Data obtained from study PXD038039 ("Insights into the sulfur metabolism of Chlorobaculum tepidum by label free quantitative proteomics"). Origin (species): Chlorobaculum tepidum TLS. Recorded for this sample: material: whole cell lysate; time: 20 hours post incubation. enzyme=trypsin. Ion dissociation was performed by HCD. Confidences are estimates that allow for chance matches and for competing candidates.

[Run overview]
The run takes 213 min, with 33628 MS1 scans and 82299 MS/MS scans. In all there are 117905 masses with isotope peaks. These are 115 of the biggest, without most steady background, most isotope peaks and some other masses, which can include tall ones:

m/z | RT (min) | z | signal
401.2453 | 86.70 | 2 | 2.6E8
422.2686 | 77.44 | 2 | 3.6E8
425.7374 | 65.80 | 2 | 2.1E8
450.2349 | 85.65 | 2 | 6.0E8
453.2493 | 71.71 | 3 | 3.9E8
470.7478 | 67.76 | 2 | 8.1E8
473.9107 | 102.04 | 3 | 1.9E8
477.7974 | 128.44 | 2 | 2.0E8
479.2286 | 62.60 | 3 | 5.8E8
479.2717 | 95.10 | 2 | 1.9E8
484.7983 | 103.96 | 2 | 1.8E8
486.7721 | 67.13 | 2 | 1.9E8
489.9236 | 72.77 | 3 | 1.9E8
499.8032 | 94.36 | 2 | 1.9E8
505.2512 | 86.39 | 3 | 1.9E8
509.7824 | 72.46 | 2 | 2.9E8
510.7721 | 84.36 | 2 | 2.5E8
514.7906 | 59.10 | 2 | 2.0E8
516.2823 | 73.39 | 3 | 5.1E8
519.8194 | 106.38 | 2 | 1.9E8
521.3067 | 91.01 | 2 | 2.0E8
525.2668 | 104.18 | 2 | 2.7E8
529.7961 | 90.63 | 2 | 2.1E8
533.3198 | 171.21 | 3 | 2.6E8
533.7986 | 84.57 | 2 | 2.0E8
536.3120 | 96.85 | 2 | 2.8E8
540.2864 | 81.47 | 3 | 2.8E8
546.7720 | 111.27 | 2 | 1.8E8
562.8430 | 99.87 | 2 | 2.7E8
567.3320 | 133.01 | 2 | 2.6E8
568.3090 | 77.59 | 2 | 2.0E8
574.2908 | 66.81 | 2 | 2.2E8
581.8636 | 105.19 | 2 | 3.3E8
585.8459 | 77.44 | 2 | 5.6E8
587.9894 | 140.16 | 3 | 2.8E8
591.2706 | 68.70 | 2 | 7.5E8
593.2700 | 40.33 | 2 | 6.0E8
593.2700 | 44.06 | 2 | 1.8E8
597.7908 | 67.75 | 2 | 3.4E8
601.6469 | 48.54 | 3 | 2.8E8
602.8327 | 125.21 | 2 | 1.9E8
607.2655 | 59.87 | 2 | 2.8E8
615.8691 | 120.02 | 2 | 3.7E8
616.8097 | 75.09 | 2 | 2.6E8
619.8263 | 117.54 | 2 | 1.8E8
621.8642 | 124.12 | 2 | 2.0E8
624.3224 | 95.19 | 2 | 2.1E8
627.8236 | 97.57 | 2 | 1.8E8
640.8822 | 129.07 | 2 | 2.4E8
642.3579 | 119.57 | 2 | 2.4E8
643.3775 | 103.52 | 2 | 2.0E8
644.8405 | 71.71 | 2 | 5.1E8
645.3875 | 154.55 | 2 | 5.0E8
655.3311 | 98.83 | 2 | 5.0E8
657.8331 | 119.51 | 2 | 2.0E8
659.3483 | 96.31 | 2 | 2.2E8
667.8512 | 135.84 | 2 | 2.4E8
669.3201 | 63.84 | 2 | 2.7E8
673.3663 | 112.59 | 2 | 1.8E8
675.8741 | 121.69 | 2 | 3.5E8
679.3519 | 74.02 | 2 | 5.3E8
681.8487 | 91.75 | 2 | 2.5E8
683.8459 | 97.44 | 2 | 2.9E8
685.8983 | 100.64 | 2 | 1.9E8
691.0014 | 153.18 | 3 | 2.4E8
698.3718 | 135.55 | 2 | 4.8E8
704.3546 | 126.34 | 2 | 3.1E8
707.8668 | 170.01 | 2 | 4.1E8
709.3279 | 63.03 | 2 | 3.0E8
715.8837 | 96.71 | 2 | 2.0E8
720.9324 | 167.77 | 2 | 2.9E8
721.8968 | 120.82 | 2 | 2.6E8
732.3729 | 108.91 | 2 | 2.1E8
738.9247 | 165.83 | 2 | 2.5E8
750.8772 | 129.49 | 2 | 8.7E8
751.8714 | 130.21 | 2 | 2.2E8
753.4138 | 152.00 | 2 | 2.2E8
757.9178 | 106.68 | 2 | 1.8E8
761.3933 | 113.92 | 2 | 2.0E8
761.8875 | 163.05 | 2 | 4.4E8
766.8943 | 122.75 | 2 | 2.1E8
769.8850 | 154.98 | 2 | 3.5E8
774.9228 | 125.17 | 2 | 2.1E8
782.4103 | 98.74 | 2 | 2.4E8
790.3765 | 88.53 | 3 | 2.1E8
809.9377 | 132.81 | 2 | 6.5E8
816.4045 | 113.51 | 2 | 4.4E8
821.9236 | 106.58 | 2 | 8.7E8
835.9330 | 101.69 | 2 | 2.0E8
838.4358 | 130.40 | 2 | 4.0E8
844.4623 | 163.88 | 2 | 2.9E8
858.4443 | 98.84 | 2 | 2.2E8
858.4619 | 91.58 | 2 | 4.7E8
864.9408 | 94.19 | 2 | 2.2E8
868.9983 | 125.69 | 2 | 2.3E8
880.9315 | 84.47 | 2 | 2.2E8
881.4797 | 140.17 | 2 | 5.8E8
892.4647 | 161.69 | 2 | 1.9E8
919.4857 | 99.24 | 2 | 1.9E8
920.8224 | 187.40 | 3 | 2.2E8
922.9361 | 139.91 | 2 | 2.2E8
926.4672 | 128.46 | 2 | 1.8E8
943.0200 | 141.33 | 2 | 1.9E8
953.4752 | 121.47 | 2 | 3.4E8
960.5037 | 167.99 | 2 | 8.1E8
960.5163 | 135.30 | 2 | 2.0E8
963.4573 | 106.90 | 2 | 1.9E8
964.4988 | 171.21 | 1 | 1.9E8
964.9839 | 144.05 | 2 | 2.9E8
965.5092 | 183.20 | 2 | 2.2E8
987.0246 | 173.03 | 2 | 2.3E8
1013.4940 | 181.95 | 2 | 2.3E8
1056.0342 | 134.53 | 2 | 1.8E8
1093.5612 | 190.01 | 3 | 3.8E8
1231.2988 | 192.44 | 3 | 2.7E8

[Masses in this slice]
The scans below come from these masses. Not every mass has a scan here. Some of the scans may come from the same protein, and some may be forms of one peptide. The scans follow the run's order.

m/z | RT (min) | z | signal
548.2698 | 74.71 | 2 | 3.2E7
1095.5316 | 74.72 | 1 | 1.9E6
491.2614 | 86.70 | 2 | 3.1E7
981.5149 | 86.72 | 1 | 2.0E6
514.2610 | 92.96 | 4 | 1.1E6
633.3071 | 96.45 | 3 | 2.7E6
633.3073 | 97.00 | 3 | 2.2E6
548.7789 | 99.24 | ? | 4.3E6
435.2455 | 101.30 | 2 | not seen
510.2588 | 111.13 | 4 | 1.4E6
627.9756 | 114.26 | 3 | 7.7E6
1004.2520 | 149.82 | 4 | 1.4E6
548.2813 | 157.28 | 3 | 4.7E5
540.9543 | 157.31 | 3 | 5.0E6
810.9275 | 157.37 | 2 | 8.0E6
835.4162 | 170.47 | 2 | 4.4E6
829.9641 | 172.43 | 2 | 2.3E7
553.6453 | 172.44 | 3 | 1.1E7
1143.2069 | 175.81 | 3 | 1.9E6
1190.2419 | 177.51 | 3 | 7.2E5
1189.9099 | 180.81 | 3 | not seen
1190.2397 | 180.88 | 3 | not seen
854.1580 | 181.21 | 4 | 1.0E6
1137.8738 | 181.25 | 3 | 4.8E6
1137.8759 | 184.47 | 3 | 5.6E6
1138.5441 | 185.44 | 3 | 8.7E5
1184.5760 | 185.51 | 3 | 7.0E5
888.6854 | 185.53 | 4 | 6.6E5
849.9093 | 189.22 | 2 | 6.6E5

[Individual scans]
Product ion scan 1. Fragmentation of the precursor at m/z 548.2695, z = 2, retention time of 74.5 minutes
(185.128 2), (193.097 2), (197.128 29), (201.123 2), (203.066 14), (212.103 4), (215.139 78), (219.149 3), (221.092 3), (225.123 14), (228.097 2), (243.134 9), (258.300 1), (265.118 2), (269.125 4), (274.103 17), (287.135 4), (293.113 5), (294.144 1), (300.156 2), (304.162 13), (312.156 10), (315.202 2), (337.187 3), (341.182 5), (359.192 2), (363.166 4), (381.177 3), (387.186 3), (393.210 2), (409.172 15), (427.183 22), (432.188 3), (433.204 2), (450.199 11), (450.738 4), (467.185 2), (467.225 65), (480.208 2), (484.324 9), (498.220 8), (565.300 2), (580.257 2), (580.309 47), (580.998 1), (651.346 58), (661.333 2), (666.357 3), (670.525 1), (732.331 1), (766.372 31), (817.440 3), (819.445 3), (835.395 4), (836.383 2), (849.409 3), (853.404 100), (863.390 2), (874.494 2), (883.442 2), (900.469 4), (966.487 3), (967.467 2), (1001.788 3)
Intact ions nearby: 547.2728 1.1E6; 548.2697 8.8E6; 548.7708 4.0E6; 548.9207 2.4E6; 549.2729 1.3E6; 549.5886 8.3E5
Putative peptide: ELSDAIYER
Match confidence: secure, 99%
Protein: DNA-directed RNA polymerase subunit beta (rpoB, Q8KG15)
Identified fragments: [(185.13, "internal AI"), (201.12, "internal LS"), (203.07, "internal SD"), (215.14, "a2"), (225.12, "b2-H2O"), (243.13, "b2"), (265.12, "internal YE-CO"), (274.10, "internal SDA"), (287.14, "y2-NH3"), (293.11, "internal YE"), (300.16, "internal DAI"), (304.16, "y2"), (312.16, "b3-H2O"), (387.19, "internal LSDA"), (427.18, "b4-H2O"), (450.20, "y3-NH3"), (467.23, "y3"), (498.22, "b5-H2O"), (580.31, "y4"), (651.35, "y5"), (766.37, "y6"), (835.40, "y7-H2O"), (836.38, "y7-NH3"), (853.40, "y7"), (966.49, "y8")]

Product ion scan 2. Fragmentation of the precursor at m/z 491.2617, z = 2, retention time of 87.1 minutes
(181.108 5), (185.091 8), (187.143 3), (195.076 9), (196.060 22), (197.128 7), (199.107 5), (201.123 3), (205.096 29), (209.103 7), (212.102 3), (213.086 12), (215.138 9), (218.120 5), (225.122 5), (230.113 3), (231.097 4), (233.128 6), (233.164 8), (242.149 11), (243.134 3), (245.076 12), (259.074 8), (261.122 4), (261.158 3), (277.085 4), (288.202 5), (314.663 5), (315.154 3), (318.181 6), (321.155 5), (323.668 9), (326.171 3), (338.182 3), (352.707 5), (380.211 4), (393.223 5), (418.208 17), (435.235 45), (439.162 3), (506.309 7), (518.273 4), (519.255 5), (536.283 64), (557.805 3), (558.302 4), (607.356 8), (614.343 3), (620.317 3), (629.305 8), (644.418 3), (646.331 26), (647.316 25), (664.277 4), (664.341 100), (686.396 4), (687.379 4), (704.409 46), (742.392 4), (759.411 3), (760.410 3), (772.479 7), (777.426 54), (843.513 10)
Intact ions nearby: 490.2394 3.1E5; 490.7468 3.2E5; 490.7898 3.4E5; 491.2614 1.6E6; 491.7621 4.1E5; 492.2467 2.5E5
Putative peptide: GFIQTPYR
Match confidence: secure, 99%
Protein: DNA-directed RNA polymerase subunit beta (rpoB, Q8KG15)
Identified fragments: [(199.11, "internal TP"), (205.10, "b2"), (212.10, "internal QT-H2O"), (230.11, "internal QT"), (233.13, "internal PY-CO"), (233.16, "internal FI-CO"), (242.15, "internal IQ"), (261.12, "internal PY"), (261.16, "internal FI"), (318.18, "b3"), (321.16, "y2-NH3"), (323.67, "y5-H2O++"), (338.18, "y2"), (380.21, "y6-H2O++"), (418.21, "y3-NH3"), (435.24, "y3"), (518.27, "y4-H2O"), (519.26, "y4-NH3"), (536.28, "y4"), (646.33, "y5-H2O"), (647.32, "y5-NH3"), (664.34, "y5"), (759.41, "y6-H2O"), (777.43, "y6")]
Probably co-isolated: EM(ox)PTLFAR, charge 2, m/z 490.75; its peaks: b2 277.09, y3 393.22, y4 506.31, y5 607.36, y6 704.41

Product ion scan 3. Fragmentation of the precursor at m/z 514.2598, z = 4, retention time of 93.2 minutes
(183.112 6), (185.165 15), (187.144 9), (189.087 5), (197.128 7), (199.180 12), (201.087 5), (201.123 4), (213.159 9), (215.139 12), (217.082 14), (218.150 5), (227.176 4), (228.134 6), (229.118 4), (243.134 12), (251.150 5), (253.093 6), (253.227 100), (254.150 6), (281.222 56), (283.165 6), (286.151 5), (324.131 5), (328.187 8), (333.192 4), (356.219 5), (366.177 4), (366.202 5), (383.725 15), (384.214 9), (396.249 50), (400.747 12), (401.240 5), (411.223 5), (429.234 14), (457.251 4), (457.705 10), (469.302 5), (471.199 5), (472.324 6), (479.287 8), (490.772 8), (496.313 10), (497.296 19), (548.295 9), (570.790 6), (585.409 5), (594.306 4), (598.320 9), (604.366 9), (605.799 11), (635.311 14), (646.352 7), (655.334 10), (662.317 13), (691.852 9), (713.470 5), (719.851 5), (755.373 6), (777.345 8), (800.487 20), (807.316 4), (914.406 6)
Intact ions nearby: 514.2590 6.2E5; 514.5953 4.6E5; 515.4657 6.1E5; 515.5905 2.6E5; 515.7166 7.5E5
Putative peptide: LINGM(ox)AEVDDVDHLANRR
Match confidence: probable, 90%
Protein: DNA-directed RNA polymerase subunit beta (rpoB, Q8KG15)
Identified fragments: [(199.18, "a2"), (227.18, "b2"), (383.73, "y6++"), (490.77, "y8++"), (605.80, "y10++"), (655.33, "y11++"), (719.85, "y12++"), (755.37, "y13++")]

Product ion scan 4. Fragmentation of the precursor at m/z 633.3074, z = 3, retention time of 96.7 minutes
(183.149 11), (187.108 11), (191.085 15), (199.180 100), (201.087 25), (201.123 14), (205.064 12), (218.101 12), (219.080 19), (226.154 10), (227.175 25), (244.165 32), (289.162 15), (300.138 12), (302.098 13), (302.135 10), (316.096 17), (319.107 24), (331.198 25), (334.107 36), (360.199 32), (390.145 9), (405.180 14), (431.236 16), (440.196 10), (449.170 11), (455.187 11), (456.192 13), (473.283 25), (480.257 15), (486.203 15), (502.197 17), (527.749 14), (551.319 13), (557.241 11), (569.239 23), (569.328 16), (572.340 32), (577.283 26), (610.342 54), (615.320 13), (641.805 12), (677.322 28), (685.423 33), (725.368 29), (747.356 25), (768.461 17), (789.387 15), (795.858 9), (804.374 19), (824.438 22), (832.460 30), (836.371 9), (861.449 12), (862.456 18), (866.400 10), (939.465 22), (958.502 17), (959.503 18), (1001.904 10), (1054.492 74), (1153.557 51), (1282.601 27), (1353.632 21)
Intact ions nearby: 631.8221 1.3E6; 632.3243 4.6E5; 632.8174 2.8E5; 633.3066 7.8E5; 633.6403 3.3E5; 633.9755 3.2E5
Compared with scan 3, this peptide measures about 156.11 Da lighter. Shared peaks include scan 3's b2. Shifted by that mass, divided by the ion's charge: that scan's y10++ to 527.75 (y9++ here), y11++ to 577.28 (y10++ here), y12++ to 641.81 (y11++ here), y13++ to 677.32 (y12++ here).
Putative peptide: LINGM(ox)AEVDDVDHLANR
Match confidence: secure, 99%
Protein: DNA-directed RNA polymerase subunit beta (rpoB, Q8KG15)
Identified fragments: [(191.09, "internal M(ox)A-CO"), (199.18, "a2"), (201.09, "internal AE"), (205.06, "internal GM(ox)"), (219.08, "internal M(ox)A"), (227.18, "b2"), (289.16, "y2"), (319.11, "internal NGM(ox)"), (360.20, "y3"), (390.15, "internal NGM(ox)A"), (473.28, "y4"), (527.75, "y9++"), (577.28, "y10++"), (610.34, "y5"), (641.81, "y11++"), (677.32, "y12++"), (725.37, "y6"), (804.37, "y15-CH4SO++"), (824.44, "y7"), (836.37, "y15++"), (939.47, "y8"), (1054.49, "y9"), (1153.56, "y10"), (1282.60, "y11"), (1353.63, "y12")]

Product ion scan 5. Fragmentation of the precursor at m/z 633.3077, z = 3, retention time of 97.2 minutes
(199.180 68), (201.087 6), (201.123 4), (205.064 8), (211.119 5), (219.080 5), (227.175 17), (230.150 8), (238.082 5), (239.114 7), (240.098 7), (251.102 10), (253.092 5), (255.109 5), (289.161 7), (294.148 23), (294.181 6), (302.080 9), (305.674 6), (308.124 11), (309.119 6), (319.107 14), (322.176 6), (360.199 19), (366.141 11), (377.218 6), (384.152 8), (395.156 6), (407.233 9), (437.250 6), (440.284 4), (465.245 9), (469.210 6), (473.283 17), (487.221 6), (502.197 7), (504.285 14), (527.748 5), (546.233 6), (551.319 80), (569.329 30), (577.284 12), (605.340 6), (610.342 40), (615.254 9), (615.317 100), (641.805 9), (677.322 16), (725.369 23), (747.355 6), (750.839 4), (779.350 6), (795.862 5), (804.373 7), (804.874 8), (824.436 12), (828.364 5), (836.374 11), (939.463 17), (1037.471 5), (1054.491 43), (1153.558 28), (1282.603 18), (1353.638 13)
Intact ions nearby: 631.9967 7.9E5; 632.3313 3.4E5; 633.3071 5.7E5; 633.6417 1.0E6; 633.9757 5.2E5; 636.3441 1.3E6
Same precursor as scan 4. The peaks in common include scan 4's y9++, y10, y10++, y11, y11++, y12, y12++ and y15++.
Putative peptide: LINGM(ox)AEVDDVDHLANR
Match confidence: secure, 99%
Protein: DNA-directed RNA polymerase subunit beta (rpoB, Q8KG15)
Identified fragments: [(199.18, "a2"), (201.09, "internal AE"), (205.06, "internal GM(ox)"), (219.08, "internal M(ox)A"), (227.18, "b2"), (253.09, "internal DH"), (289.16, "y2"), (305.67, "y5++"), (319.11, "internal NGM(ox)"), (360.20, "y3"), (465.25, "internal VDHL"), (473.28, "y4"), (527.75, "y9++"), (577.28, "y10++"), (610.34, "y5"), (641.81, "y11++"), (677.32, "y12++"), (725.37, "y6"), (747.36, "y14-CH4SO++"), (750.84, "y13++"), (779.35, "y14++"), (804.37, "y15-CH4SO++"), (804.87, "y15-CH4SO++ isotope"), (824.44, "y7"), (836.37, "y15++"), (939.46, "y8"), (1037.47, "y9-NH3"), (1054.49, "y9"), (1153.56, "y10"), (1282.60, "y11"), (1353.64, "y12")]

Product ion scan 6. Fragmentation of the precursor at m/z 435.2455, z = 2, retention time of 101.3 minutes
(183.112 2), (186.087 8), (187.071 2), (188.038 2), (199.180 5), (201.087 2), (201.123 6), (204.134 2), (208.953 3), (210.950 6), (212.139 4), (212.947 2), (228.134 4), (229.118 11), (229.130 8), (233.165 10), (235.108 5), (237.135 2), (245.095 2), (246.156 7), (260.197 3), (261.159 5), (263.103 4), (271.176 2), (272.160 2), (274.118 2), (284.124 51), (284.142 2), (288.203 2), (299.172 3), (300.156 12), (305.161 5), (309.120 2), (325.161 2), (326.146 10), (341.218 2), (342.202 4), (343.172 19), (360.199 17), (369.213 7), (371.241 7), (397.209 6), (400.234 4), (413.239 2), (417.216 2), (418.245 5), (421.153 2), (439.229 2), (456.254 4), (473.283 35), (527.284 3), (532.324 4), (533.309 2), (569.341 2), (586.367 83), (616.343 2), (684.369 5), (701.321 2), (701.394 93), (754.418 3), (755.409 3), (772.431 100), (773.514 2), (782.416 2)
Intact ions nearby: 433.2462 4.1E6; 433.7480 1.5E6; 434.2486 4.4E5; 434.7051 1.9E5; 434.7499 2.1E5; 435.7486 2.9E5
Putative peptide: PADLINAR
Match confidence: secure, 99%
Protein: DNA-directed RNA polymerase subunit beta (rpoB, Q8KG15)
Identified fragments: [(186.09, "internal NA"), (187.07, "internal AD"), (201.12, "internal DL-CO"), (228.13, "internal IN"), (229.12, "internal DL"), (229.13, "y2-NH3"), (246.16, "y2"), (284.12, "b3"), (299.17, "internal INA"), (300.16, "internal ADL"), (341.22, "internal LIN"), (342.20, "internal DLI"), (343.17, "y3-NH3"), (360.20, "y3"), (369.21, "a4"), (397.21, "b4"), (413.24, "internal ADLI"), (456.25, "y4-NH3"), (473.28, "y4"), (569.34, "y5-NH3"), (586.37, "y5"), (684.37, "y6-NH3"), (701.39, "y6"), (754.42, "y7-H2O"), (755.41, "y7-NH3"), (772.43, "y7")]

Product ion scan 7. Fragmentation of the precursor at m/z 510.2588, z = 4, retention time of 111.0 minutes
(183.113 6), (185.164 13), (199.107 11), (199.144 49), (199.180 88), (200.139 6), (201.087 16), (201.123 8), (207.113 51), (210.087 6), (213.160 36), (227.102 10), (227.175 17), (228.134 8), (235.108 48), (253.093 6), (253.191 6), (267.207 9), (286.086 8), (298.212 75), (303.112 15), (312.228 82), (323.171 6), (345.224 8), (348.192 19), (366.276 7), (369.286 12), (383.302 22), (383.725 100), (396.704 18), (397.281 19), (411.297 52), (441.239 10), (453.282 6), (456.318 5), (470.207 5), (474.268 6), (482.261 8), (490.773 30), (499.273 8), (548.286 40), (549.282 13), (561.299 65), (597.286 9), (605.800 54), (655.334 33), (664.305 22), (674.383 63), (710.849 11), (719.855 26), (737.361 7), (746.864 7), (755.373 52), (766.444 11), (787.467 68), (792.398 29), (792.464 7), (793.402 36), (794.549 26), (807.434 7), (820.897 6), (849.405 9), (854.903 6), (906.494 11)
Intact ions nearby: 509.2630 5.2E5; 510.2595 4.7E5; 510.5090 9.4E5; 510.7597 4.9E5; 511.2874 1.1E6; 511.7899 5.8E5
Compared with scan 3, this peptide measures about 16.00 Da lighter. Recurring here: scan 3's b2, y6++, y8++, y10++, y11++, y12++ and y13++.
Putative peptide: LINGMAEVDDVDHLANRR
Match confidence: secure, 99%
Protein: DNA-directed RNA polymerase subunit beta (rpoB, Q8KG15)
Identified fragments: [(199.18, "a2"), (227.18, "b2"), (303.11, "internal NGM"), (383.73, "y6++"), (441.24, "y7++"), (482.26, "y8-NH3++"), (490.77, "y8++"), (499.27, "y4-NH3"), (548.29, "y9++"), (597.29, "y10-NH3++"), (605.80, "y10++"), (655.33, "y11++"), (710.85, "y12-H2O++"), (719.86, "y12++"), (746.86, "y13-NH3++"), (755.37, "y13++"), (766.44, "y6"), (820.90, "y14++"), (849.41, "y15++")]

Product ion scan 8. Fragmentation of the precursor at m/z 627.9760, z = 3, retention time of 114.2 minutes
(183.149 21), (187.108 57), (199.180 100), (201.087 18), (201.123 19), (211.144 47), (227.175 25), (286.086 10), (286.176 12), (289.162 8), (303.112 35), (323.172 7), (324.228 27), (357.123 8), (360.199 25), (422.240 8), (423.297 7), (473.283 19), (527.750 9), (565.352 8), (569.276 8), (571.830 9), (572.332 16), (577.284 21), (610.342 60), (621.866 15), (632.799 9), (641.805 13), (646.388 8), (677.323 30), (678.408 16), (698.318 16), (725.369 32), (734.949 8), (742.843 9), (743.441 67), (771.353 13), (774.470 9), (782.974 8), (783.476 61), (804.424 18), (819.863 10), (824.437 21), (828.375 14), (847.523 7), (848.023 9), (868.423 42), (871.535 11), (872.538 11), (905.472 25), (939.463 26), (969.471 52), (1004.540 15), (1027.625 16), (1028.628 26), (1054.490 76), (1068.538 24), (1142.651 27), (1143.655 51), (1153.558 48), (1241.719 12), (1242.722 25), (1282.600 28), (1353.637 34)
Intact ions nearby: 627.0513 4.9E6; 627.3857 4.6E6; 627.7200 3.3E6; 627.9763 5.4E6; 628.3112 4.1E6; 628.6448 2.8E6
Against scan 4, the neutral mass is about 15.99 Da lighter. Shared peaks include scan 4's y9, y9++, y10, y10++, y11, y11++, y12 and y12++. Shifted by that mass, divided by the ion's charge: scan 4's y15++ to 828.38.
Putative peptide: LINGMAEVDDVDHLANR
Match confidence: secure, 99%
Protein: DNA-directed RNA polymerase subunit beta (rpoB, Q8KG15)
Identified fragments: [(199.18, "a2"), (201.09, "internal AE"), (227.18, "b2"), (289.16, "y2"), (303.11, "internal NGM"), (360.20, "y3"), (473.28, "y4"), (527.75, "y9++"), (577.28, "y10++"), (610.34, "y5"), (632.80, "y11-H2O++"), (641.81, "y11++"), (677.32, "y12++"), (725.37, "y6"), (742.84, "y13++"), (771.35, "y14++"), (819.86, "y15-NH3++"), (824.44, "y7"), (828.38, "y15++"), (939.46, "y8"), (1054.49, "y9"), (1153.56, "y10"), (1282.60, "y11"), (1353.64, "y12")]
Probably co-isolated: SVVTGIEM(ox)FQK, charge 2, m/z 627.82; its peaks: b2 187.11, b3 286.18, y3 422.24, y4 569.28, y5 698.32, y7 868.42, y8 969.47, y9 1068.54

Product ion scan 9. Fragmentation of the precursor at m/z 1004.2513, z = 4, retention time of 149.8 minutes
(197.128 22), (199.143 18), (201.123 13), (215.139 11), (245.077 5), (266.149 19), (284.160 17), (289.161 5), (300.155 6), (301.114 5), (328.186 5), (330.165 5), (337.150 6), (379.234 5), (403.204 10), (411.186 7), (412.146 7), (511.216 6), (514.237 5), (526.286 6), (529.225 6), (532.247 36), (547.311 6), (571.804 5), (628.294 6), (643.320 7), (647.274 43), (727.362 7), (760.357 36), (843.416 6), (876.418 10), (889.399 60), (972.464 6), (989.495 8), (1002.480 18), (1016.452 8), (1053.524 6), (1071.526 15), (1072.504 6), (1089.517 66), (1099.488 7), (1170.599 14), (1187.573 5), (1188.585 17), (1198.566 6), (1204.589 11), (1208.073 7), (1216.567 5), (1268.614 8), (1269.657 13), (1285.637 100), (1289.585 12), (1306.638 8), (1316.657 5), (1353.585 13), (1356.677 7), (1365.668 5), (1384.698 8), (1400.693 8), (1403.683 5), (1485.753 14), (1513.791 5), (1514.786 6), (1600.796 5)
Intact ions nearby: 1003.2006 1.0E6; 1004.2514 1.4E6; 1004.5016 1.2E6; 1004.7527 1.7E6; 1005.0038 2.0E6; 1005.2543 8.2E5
Putative peptide: VVEN(deam)GQVTDKVVMLSAEDEENKITVPVSIELDENNR
Match confidence: probable, 95%
Not ruled out: VVENGQ(deam)VTDKVVMLSAEDEENKITVPVSIELDENNR - outside chance, 5%
The peaks do not settle the modification site.
Protein: DNA-directed RNA polymerase subunit beta (rpoB, Q8KG15)
Identified fragments for the first candidate: [(197.13, "internal VP"), (199.14, "b2"), (201.12, "internal VT"), (215.14, "internal IT"), (245.08, "internal EN(deam)"), (266.15, "internal PVS-H2O"), (284.16, "internal PVS"), (289.16, "y2"), (301.11, "internal N(deam)GQ"), (328.19, "b3"), (330.17, "internal SIE"), (403.20, "y3"), (514.24, "y4-H2O"), (526.29, "internal PVSIE"), (532.25, "y4"), (628.29, "b6"), (643.32, "y11++"), (647.27, "y5"), (727.36, "b7"), (760.36, "y6"), (889.40, "y7"), (1002.48, "y8"), (1053.52, "b10-H2O"), (1071.53, "b10"), (1089.52, "y9"), (1170.60, "b11"), (1188.59, "y10"), (1204.59, "b33+++"), (1268.61, "y11-NH3"), (1269.66, "b12"), (1285.64, "y11"), (1306.64, "b24-H2O++"), (1356.68, "b25-NH3++"), (1384.70, "y12"), (1485.75, "y13"), (1513.79, "b14"), (1514.79, "b14 isotope")]

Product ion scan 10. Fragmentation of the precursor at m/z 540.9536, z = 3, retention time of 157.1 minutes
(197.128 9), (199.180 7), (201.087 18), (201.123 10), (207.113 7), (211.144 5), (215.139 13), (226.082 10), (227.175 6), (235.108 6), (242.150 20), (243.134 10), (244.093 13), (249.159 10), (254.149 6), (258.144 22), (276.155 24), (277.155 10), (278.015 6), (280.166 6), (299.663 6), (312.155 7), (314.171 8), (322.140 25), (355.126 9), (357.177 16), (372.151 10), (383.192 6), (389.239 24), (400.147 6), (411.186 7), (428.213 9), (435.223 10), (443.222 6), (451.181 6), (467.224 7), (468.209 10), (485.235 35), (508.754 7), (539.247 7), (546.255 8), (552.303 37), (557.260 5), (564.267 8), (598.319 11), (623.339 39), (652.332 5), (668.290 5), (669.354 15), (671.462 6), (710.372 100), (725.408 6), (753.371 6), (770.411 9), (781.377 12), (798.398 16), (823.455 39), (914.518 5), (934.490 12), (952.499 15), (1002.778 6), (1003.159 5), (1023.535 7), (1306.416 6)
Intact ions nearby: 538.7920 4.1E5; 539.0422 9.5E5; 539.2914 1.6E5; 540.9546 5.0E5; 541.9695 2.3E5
Putative peptide: LQNELAELSAYLEK
Match confidence: secure, 99%
Protein: DNA-directed RNA polymerase subunit beta (rpoB, Q8KG15)
Identified fragments: [(201.09, "internal AE"), (201.12, "internal LS"), (207.11, "internal AY-CO"), (215.14, "internal EL-CO"), (226.08, "internal NE-H2O"), (235.11, "internal AY"), (242.15, "b2"), (243.13, "internal EL"), (244.09, "internal NE"), (249.16, "internal YL-CO"), (258.14, "y2-H2O"), (276.16, "y2"), (277.16, "internal YL"), (314.17, "internal ELA"), (322.14, "internal SAY"), (357.18, "internal NEL"), (372.15, "internal QNE"), (389.24, "y3"), (428.21, "internal NELA"), (435.22, "internal LSAY"), (467.22, "b4-H2O"), (468.21, "b4-NH3"), (485.24, "b4"), (552.30, "y4"), (598.32, "b5"), (623.34, "y5"), (652.33, "b6-NH3"), (669.35, "b6"), (710.37, "y6"), (781.38, "b7-NH3"), (798.40, "b7"), (823.46, "y7"), (934.49, "y8-H2O"), (952.50, "y8"), (1023.54, "y9")]

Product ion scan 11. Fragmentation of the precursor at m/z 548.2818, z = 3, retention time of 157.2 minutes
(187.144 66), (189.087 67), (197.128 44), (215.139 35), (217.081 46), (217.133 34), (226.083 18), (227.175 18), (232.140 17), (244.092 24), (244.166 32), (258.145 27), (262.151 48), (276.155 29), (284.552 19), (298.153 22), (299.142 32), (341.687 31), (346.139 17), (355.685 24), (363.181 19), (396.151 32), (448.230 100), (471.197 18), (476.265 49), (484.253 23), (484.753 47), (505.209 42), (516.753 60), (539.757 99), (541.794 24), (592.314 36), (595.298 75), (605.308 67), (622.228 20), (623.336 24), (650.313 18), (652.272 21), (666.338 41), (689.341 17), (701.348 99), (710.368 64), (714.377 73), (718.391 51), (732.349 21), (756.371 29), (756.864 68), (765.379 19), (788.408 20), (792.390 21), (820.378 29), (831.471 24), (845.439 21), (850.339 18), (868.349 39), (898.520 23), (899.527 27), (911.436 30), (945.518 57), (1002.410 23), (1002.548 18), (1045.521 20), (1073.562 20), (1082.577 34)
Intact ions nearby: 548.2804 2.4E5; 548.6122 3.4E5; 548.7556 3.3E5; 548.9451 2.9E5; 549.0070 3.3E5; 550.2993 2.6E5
Relative to scan 10, the neutral mass is about 21.98 Da heavier. The peaks in common include that scan's y2, y5 and y6. Shifted by that mass: that scan's b7 to 820.38, y9 to 1045.52.
Putative peptide: LQNELAELSAYLEK plus a sodium ion in place of a proton (+21.982 Da), site not determined
Match confidence: probable, 90%
Protein: DNA-directed RNA polymerase subunit beta (rpoB, Q8KG15)
Identified fragments: [(258.15, "y2-H2O"), (276.16, "y2"), (355.69, "y6++"), (623.34, "y5"), (701.35, "y12++"), (710.37, "y6"), (756.37, "y13-H2O++"), (756.86, "y13-NH3++"), (765.38, "y13++"), (792.39, "a7"), (820.38, "b7"), (1045.52, "y9")]

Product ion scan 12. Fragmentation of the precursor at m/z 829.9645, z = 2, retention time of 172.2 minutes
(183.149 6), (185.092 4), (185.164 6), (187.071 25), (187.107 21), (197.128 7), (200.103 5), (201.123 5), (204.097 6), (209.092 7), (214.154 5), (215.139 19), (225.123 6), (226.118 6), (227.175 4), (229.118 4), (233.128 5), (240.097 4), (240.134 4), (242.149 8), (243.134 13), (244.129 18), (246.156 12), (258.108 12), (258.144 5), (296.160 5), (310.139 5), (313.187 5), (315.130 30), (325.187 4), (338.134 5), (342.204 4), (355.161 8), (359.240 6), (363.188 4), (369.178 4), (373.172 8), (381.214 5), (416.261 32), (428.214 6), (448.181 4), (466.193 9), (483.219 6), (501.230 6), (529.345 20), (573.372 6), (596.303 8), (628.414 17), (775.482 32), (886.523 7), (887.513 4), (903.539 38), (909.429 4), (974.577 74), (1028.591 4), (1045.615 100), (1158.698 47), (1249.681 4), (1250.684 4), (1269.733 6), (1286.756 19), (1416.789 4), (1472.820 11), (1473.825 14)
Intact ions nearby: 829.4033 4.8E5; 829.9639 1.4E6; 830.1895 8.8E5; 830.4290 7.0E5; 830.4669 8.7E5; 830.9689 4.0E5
Putative peptide: SVGEQLAAQFVIGLAR
Match confidence: secure, 99%
Protein: DNA-directed RNA polymerase subunit beta (rpoB, Q8KG15)
Identified fragments: [(187.07, "internal GE"), (187.11, "b2"), (200.10, "internal AQ"), (214.15, "internal QL-CO"), (226.12, "b3-H2O"), (240.10, "internal EQ-H2O"), (242.15, "internal QL"), (244.13, "b3"), (246.16, "y2"), (258.11, "internal EQ"), (313.19, "internal QLA"), (315.13, "internal GEQ"), (355.16, "b4-H2O"), (359.24, "y3"), (373.17, "b4"), (416.26, "y4"), (428.21, "internal GEQL"), (483.22, "b5-H2O"), (501.23, "b5"), (529.35, "y5"), (596.30, "b6-H2O"), (628.41, "y6"), (775.48, "y7"), (903.54, "y8"), (974.58, "y9"), (1028.59, "y10-NH3"), (1045.62, "y10"), (1158.70, "y11"), (1269.73, "y12-NH3"), (1286.76, "y12"), (1472.82, "y14"), (1473.83, "y14 isotope")]

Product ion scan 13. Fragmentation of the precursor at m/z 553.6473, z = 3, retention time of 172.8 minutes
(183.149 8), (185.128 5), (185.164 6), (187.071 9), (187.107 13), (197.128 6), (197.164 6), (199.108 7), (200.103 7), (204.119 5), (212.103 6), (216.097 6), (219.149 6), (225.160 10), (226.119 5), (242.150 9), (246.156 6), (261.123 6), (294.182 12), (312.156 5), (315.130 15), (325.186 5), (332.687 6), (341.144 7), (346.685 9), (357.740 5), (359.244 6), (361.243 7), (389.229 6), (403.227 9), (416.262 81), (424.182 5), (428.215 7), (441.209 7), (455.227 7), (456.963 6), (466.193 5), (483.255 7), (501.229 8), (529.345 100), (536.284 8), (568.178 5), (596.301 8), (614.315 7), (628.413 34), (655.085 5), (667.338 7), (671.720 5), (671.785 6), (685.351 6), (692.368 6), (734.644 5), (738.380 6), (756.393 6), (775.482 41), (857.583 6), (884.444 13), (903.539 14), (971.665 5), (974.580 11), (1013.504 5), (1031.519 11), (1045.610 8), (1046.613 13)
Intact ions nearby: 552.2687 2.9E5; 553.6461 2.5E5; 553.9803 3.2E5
The same neutral mass as scan 12, in a different charge state. The peaks in common include scan 12's y3, y4, y5, y6, y7, y8, y9 and y10.
Putative peptide: SVGEQLAAQFVIGLAR
Match confidence: secure, 99%
Protein: DNA-directed RNA polymerase subunit beta (rpoB, Q8KG15)
Identified fragments: [(185.13, "internal LA"), (187.07, "internal GE"), (187.11, "b2"), (200.10, "internal AQ"), (226.12, "b3-H2O"), (242.15, "internal QL"), (246.16, "y2"), (315.13, "internal GEQ"), (359.24, "y3"), (416.26, "y4"), (428.22, "internal GEQL"), (501.23, "b5"), (529.35, "y5"), (596.30, "b6-H2O"), (614.32, "b6"), (628.41, "y6"), (667.34, "b7-H2O"), (685.35, "b7"), (738.38, "b8-H2O"), (756.39, "b8"), (775.48, "y7"), (884.44, "b9"), (903.54, "y8"), (974.58, "y9"), (1013.50, "b10-H2O"), (1031.52, "b10"), (1045.61, "y10")]

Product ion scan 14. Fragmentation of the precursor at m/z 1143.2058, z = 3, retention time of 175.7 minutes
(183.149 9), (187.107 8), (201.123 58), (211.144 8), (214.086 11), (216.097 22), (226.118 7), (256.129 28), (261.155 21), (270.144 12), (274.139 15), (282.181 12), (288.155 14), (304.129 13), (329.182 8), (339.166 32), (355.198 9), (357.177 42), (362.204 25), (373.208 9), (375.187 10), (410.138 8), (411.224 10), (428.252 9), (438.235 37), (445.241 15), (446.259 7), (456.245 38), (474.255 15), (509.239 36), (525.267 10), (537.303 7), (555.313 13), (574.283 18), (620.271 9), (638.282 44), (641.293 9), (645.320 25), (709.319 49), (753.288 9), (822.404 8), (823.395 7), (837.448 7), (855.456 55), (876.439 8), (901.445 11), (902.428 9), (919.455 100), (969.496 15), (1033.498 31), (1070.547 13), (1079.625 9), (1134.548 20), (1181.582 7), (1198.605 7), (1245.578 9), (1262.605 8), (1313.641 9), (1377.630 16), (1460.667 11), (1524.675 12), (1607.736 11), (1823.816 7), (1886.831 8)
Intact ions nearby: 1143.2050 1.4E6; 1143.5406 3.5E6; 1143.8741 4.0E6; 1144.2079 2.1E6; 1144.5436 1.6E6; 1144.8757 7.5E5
Putative peptide: TVSSVVSSFFATSQLSQFM(ox)DQTNPLAEM(ox)TNK
Match confidence: secure, 99%
Protein: DNA-directed RNA polymerase subunit beta (rpoB, Q8KG15)
Identified fragments: [(183.15, "internal PL-CO"), (187.11, "internal VS"), (201.12, "b2"), (211.14, "internal PL"), (216.10, "internal SQ"), (256.13, "internal VSS-H2O"), (261.16, "y2"), (270.14, "b3-H2O"), (274.14, "internal VSS"), (282.18, "internal PLA"), (288.16, "b3"), (329.18, "internal SQL"), (357.18, "b4-H2O"), (362.20, "y3"), (373.21, "internal VSSV"), (375.19, "b4"), (410.14, "internal FM(ox)D"), (411.22, "internal PLAE"), (445.24, "y4-CH4SO"), (446.26, "a5"), (456.25, "b5-H2O"), (474.26, "b5"), (509.24, "y4"), (555.31, "b6-H2O"), (574.28, "y5-CH4SO"), (620.27, "y5-H2O"), (638.28, "y5"), (645.32, "y6-CH4SO"), (709.32, "y6"), (822.40, "y7"), (855.46, "y8-CH4SO"), (876.44, "b9-H2O"), (901.45, "y8-H2O"), (902.43, "y8-NH3"), (919.46, "y8"), (969.50, "y9-CH4SO"), (1033.50, "y9"), (1070.55, "y10-CH4SO"), (1134.55, "y10"), (1198.61, "y11-CH4SO"), (1245.58, "y11-NH3"), (1262.61, "y11"), (1313.64, "y12-CH4SO"), (1377.63, "y12"), (1460.67, "y13-CH4SO"), (1524.68, "y13"), (1607.74, "y14-CH4SO"), (1886.83, "y16")]

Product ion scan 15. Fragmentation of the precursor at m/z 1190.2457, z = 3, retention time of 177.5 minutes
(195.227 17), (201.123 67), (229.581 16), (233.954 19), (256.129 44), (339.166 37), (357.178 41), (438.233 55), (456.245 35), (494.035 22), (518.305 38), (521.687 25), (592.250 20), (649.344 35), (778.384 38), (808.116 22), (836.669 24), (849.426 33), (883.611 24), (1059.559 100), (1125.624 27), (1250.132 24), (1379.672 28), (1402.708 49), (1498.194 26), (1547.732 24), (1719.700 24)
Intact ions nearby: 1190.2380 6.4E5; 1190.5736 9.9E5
Putative peptide: TVSSVVSSFFATSQLSQFM(ox)DQTNPLAEMTNKR as its M+1 isotope
Match confidence: probable, 90%
Protein: DNA-directed RNA polymerase subunit beta (rpoB, Q8KG15)
Identified fragments: [(201.12, "b2"), (357.18, "b4-H2O"), (456.25, "b5-H2O"), (518.31, "y4"), (649.34, "y5"), (778.38, "y6"), (849.43, "y7"), (1059.56, "y9"), (1402.71, "y12"), (1498.19, "y26++"), (1547.73, "y27++")]

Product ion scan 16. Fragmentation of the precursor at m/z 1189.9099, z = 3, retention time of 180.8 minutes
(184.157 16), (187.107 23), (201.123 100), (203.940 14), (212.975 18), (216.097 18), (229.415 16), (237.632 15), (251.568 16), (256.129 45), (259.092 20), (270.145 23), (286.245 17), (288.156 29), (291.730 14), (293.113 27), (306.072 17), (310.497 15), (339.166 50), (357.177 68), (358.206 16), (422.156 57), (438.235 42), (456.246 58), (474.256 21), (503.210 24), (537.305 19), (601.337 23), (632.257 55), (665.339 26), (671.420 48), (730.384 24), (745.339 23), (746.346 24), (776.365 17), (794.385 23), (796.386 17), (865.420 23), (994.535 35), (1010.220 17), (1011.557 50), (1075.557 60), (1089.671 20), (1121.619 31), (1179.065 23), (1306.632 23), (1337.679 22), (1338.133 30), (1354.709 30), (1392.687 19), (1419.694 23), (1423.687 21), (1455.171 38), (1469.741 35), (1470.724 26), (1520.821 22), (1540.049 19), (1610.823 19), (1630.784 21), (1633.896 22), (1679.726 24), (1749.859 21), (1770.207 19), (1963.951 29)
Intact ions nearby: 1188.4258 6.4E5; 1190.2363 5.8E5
Against scan 14, the neutral mass is about 140.11 Da heavier. Shared peaks include that scan's b2, b3 and b5.
Putative peptide: TVSSVVSSFFATSQLSQFMDQTNPLAEM(ox)TNKR
Match confidence: uncertain, 60%
Not ruled out: something unlisted - uncertain, 40%
Protein: DNA-directed RNA polymerase subunit beta (rpoB, Q8KG15), if the peptide is right
Identified fragments: [(201.12, "b2"), (270.15, "b3-H2O"), (288.16, "b3"), (357.18, "b4-H2O"), (456.25, "b5-H2O"), (474.26, "b5"), (665.34, "y5"), (730.38, "y6-CH4SO"), (776.37, "y6-H2O"), (794.39, "y6"), (865.42, "y7"), (1011.56, "y9-CH4SO"), (1075.56, "y9"), (1354.71, "y12-CH4SO"), (1469.74, "y13-CH4SO")]

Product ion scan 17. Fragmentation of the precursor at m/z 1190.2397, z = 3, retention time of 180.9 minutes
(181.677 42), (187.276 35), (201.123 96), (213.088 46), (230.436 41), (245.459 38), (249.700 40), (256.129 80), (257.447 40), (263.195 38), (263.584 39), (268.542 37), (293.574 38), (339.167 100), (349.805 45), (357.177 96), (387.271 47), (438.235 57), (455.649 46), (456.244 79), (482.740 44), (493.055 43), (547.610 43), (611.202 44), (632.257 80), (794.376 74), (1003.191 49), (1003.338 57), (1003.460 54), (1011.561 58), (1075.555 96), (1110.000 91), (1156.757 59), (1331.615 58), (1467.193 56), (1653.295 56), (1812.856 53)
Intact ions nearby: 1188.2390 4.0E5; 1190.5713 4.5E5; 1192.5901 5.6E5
Putative peptide: TVSSVVSSFFATSQLSQFMDQTNPLAEM(ox)TNKR as its M+1 isotope
Match confidence: uncertain, 45%
Not ruled out: TVSSVVSSFFATSQLSQFMDQTN(deam)PLAEM(ox)TNKR - outside chance, 5%; something unlisted - uncertain, 50%
The extra dalton could be deamidation or an isotope peak.
Protein: DNA-directed RNA polymerase subunit beta (rpoB, Q8KG15), if the peptide is right
Identified fragments for the first candidate: [(201.12, "b2"), (357.18, "b4-H2O"), (456.24, "b5-H2O"), (794.38, "y6"), (1011.56, "y9-CH4SO"), (1075.56, "y9")]

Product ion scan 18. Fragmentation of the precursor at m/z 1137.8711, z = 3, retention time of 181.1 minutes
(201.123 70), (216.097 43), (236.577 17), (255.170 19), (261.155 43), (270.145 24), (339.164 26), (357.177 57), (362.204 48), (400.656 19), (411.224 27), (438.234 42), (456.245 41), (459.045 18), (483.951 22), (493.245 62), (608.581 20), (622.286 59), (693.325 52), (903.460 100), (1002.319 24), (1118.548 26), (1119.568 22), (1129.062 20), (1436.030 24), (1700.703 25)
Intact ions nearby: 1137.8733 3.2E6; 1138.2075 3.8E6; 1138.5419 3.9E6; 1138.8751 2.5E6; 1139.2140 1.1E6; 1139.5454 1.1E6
Against scan 14, this peptide measures about 16.00 Da lighter. Recurring here: scan 14's b2, y2 and y3. Moved by the same mass: scan 14's y4 to 493.25, y5 to 622.29, y6 to 693.33, y8 to 903.46, y10 to 1118.55.
Putative peptide: TVSSVVSSFFATSQLSQFM(ox)DQTNPLAEMTNK
Match confidence: probable, 90%
Protein: DNA-directed RNA polymerase subunit beta (rpoB, Q8KG15)
Identified fragments: [(201.12, "b2"), (216.10, "internal SQ"), (261.16, "y2"), (270.15, "b3-H2O"), (357.18, "b4-H2O"), (362.20, "y3"), (411.22, "internal PLAE"), (456.25, "b5-H2O"), (493.25, "y4"), (622.29, "y5"), (693.33, "y6"), (903.46, "y8"), (1118.55, "y10")]

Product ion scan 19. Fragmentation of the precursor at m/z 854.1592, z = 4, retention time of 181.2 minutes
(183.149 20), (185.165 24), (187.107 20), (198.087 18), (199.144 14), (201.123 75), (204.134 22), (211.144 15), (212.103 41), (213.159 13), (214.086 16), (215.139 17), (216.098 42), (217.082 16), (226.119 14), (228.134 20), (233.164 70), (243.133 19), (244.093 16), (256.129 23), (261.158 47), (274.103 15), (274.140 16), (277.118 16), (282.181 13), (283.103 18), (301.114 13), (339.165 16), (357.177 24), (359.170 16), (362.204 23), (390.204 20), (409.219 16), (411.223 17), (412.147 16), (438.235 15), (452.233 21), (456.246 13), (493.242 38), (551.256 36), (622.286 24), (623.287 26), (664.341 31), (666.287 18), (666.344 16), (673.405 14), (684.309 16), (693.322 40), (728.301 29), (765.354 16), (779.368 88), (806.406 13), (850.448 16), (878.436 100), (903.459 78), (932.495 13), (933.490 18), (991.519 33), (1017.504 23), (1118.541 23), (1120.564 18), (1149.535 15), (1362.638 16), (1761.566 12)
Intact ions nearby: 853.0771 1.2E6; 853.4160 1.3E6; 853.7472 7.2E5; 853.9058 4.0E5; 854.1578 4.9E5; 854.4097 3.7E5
Putative peptide: TVSSVVSSFFATSQLSQFM(ox)DQTNPLAEMTNK as its M+2 isotope
Match confidence: probable, 90%
Protein: DNA-directed RNA polymerase subunit beta (rpoB, Q8KG15)
Identified fragments: [(201.12, "b2"), (256.13, "internal VSS-H2O"), (261.16, "y2"), (274.14, "internal VSS"), (282.18, "internal PLA"), (357.18, "b4-H2O"), (362.20, "y3"), (411.22, "internal PLAE"), (452.23, "y8++"), (456.25, "b5-H2O"), (493.24, "y4"), (622.29, "y5"), (623.29, "y5 isotope"), (693.32, "y6"), (806.41, "y7"), (903.46, "y8"), (1017.50, "y9"), (1118.54, "y10")]

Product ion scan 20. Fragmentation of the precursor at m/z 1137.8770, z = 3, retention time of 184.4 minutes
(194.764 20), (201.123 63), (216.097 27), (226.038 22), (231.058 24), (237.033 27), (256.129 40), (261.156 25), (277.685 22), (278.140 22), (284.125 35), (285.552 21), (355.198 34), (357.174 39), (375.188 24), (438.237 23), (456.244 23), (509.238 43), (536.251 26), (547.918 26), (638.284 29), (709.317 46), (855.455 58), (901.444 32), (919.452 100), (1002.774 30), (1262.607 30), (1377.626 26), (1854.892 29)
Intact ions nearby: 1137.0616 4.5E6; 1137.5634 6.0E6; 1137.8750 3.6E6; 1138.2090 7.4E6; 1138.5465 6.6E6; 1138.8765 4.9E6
Relative to scan 14, the neutral mass is about 15.99 Da lighter. The peaks in common include scan 14's b4, y2, y4, y5, y6, y8, y11 and y12.
Putative peptide: TVSSVVSSFFATSQLSQFMDQTNPLAEM(ox)TNK
Match confidence: probable, 90%
Protein: DNA-directed RNA polymerase subunit beta (rpoB, Q8KG15)
Identified fragments: [(201.12, "b2"), (216.10, "internal SQ"), (261.16, "y2"), (357.17, "b4-H2O"), (375.19, "b4"), (456.24, "b5-H2O"), (509.24, "y4"), (638.28, "y5"), (709.32, "y6"), (855.46, "y8-CH4SO"), (901.44, "y8-H2O"), (919.45, "y8"), (1262.61, "y11"), (1377.63, "y12")]

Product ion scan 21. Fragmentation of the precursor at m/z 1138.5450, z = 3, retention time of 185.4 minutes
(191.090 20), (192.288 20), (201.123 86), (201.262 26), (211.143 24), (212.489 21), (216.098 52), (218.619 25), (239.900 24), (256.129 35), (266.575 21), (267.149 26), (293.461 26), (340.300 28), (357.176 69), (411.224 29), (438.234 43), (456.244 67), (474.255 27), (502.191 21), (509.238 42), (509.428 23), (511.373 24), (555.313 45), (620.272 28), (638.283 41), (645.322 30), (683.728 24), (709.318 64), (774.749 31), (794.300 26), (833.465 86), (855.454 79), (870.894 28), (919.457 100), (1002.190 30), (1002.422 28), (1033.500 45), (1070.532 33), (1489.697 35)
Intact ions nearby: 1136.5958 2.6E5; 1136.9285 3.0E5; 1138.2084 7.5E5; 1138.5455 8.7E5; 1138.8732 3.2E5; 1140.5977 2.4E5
Putative peptide: TVSSVVSSFFATSQLSQFMDQTNPLAEM(ox)TNK as its M+2 isotope
Match confidence: uncertain, 60%
Not ruled out: something unlisted - uncertain, 40%
Protein: DNA-directed RNA polymerase subunit beta (rpoB, Q8KG15), if the peptide is right
Identified fragments: [(201.12, "b2"), (211.14, "internal PL"), (216.10, "internal SQ"), (357.18, "b4-H2O"), (411.22, "internal PLAE"), (456.24, "b5-H2O"), (474.26, "b5"), (509.24, "y4"), (555.31, "b6-H2O"), (620.27, "y5-H2O"), (638.28, "y5"), (645.32, "y6-CH4SO"), (709.32, "y6"), (855.45, "y8-CH4SO"), (919.46, "y8"), (1033.50, "y9")]

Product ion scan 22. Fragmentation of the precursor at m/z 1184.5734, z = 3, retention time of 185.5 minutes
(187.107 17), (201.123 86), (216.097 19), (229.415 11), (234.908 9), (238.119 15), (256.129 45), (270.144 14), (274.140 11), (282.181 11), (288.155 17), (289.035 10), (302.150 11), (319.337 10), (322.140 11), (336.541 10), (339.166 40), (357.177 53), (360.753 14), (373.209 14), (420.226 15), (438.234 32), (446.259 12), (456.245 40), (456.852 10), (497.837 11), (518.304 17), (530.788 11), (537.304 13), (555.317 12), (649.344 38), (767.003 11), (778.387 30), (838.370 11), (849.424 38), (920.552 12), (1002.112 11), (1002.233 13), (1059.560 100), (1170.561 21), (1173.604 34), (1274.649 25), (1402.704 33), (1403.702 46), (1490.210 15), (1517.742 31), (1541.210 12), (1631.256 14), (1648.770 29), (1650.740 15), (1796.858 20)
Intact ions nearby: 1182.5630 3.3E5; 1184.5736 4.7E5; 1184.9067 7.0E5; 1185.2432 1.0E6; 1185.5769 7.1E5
Compared with scan 14, this peptide measures about 124.10 Da heavier. The peaks in common include that scan's b2 and b3. Shifted by that mass: that scan's y13 to 1648.77 (y14 here).
Putative peptide: TVSSVVSSFFATSQLSQFMDQTNPLAEMTNKR
Match confidence: probable, 90%
Protein: DNA-directed RNA polymerase subunit beta (rpoB, Q8KG15)
Identified fragments: [(187.11, "internal VS"), (201.12, "b2"), (216.10, "internal SQ"), (256.13, "internal VSS-H2O"), (270.14, "b3-H2O"), (274.14, "internal VSS"), (282.18, "internal PLA"), (288.16, "b3"), (322.14, "internal SSF"), (357.18, "b4-H2O"), (373.21, "internal VSSV"), (456.25, "b5-H2O"), (518.30, "y4"), (555.32, "b6-H2O"), (649.34, "y5"), (778.39, "y6"), (849.42, "y7"), (1059.56, "y9"), (1173.60, "y10"), (1274.65, "y11"), (1402.70, "y12"), (1403.70, "y12 isotope"), (1490.21, "y26++"), (1517.74, "y13"), (1648.77, "y14")]

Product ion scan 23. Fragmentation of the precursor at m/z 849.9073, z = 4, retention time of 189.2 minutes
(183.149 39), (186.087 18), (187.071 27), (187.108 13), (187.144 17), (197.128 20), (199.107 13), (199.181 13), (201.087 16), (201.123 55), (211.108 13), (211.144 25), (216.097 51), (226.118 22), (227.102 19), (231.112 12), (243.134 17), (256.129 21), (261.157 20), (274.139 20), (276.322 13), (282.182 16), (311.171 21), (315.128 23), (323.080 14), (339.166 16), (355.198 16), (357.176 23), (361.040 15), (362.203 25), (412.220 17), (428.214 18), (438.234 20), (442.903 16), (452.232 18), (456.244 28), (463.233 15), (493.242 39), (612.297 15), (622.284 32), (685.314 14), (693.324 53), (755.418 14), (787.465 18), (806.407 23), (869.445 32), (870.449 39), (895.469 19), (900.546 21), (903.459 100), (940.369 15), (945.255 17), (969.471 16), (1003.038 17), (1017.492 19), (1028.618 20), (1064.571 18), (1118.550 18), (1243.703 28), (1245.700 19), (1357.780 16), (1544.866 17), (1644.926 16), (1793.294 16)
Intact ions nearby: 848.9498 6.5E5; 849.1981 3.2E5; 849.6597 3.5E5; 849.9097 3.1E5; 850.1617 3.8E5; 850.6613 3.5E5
Putative peptide: TVSSVVSSFFATSQLSQFMDQTNPLAEMTNK as its M+1 isotope
Match confidence: favoured, 75%
Not ruled out: TVSSVVSSFFATSQLSQ(deam)FMDQTNPLAEMTNK - outside chance, 5%; TVSSVVSSFFATSQ(deam)LSQFMDQTNPLAEMTNK - outside chance, 5%; something unlisted - outside chance, 15%
The extra dalton could be deamidation or an isotope peak.
Protein: DNA-directed RNA polymerase subunit beta (rpoB, Q8KG15)
Identified fragments for the first candidate: [(201.12, "b2"), (256.13, "internal VSS-H2O"), (261.16, "y2"), (274.14, "internal VSS"), (282.18, "internal PLA"), (357.18, "b4-H2O"), (362.20, "y3"), (452.23, "y8++"), (456.24, "b5-H2O"), (493.24, "y4"), (622.28, "y5"), (693.32, "y6"), (806.41, "y7"), (903.46, "y8"), (1017.49, "y9"), (1118.55, "y10")]

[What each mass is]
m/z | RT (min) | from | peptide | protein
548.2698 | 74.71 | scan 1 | ELSDAIYER | rpoB
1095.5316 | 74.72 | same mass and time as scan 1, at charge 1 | ELSDAIYER | rpoB
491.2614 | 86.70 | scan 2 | GFIQTPYR | rpoB
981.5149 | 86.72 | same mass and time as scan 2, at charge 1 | GFIQTPYR | rpoB
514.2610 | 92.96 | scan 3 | LINGM(ox)AEVDDVDHLANRR | rpoB
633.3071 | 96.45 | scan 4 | LINGM(ox)AEVDDVDHLANR | rpoB
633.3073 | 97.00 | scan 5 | LINGM(ox)AEVDDVDHLANR | rpoB
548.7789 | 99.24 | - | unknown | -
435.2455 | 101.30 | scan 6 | PADLINAR | rpoB
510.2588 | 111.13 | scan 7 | LINGMAEVDDVDHLANRR | rpoB
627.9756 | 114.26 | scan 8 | LINGMAEVDDVDHLANR | rpoB
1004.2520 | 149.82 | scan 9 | VVEN(deam)GQVTDKVVMLSAEDEENKITVPVSIELDENNR (site uncertain) | rpoB
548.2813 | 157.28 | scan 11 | LQNELAELSAYLEK plus a sodium ion in place of a proton (+21.982 Da), site not determined | rpoB
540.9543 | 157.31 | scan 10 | LQNELAELSAYLEK | rpoB
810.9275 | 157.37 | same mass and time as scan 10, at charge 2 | LQNELAELSAYLEK | rpoB
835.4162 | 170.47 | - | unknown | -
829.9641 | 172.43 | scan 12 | SVGEQLAAQFVIGLAR | rpoB
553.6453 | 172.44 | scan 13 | SVGEQLAAQFVIGLAR | rpoB
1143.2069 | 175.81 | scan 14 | TVSSVVSSFFATSQLSQFM(ox)DQTNPLAEM(ox)TNK | rpoB
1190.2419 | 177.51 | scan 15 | TVSSVVSSFFATSQLSQFM(ox)DQTNPLAEMTNKR as its M+1 isotope | rpoB
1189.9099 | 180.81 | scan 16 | TVSSVVSSFFATSQLSQFMDQTNPLAEM(ox)TNKR (uncertain) | rpoB, if the peptide is right
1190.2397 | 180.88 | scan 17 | TVSSVVSSFFATSQLSQFMDQTNPLAEM(ox)TNKR as its M+1 isotope (only a guess) | rpoB, if the peptide is right
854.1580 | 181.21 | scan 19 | TVSSVVSSFFATSQLSQFM(ox)DQTNPLAEMTNK as its M+2 isotope | rpoB
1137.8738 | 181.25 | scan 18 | TVSSVVSSFFATSQLSQFM(ox)DQTNPLAEMTNK | rpoB
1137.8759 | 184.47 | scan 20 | TVSSVVSSFFATSQLSQFMDQTNPLAEM(ox)TNK | rpoB
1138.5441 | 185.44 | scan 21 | TVSSVVSSFFATSQLSQFMDQTNPLAEM(ox)TNK as its M+2 isotope (uncertain) | rpoB, if the peptide is right
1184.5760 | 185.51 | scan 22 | TVSSVVSSFFATSQLSQFMDQTNPLAEMTNKR | rpoB
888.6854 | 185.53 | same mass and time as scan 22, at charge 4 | TVSSVVSSFFATSQLSQFMDQTNPLAEMTNKR | rpoB
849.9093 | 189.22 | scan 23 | TVSSVVSSFFATSQLSQFMDQTNPLAEMTNK as its M+1 isotope (uncertain) | rpoB

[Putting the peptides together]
- Scans 1, 2, 3, 4, 5, 6, 7, 8, 9, 10, 11, 12, 13, 14, 15, 18, 19, 20, 22 and 23: 10 peptides of DNA-directed RNA polymerase subunit beta (rpoB, Q8KG15). These scans cover residues 361-374, 380-388, 423-440, 443-458, 477-516 and 573-616 of its 1303 residues. Scans 16, 17 and 21 may belong here too.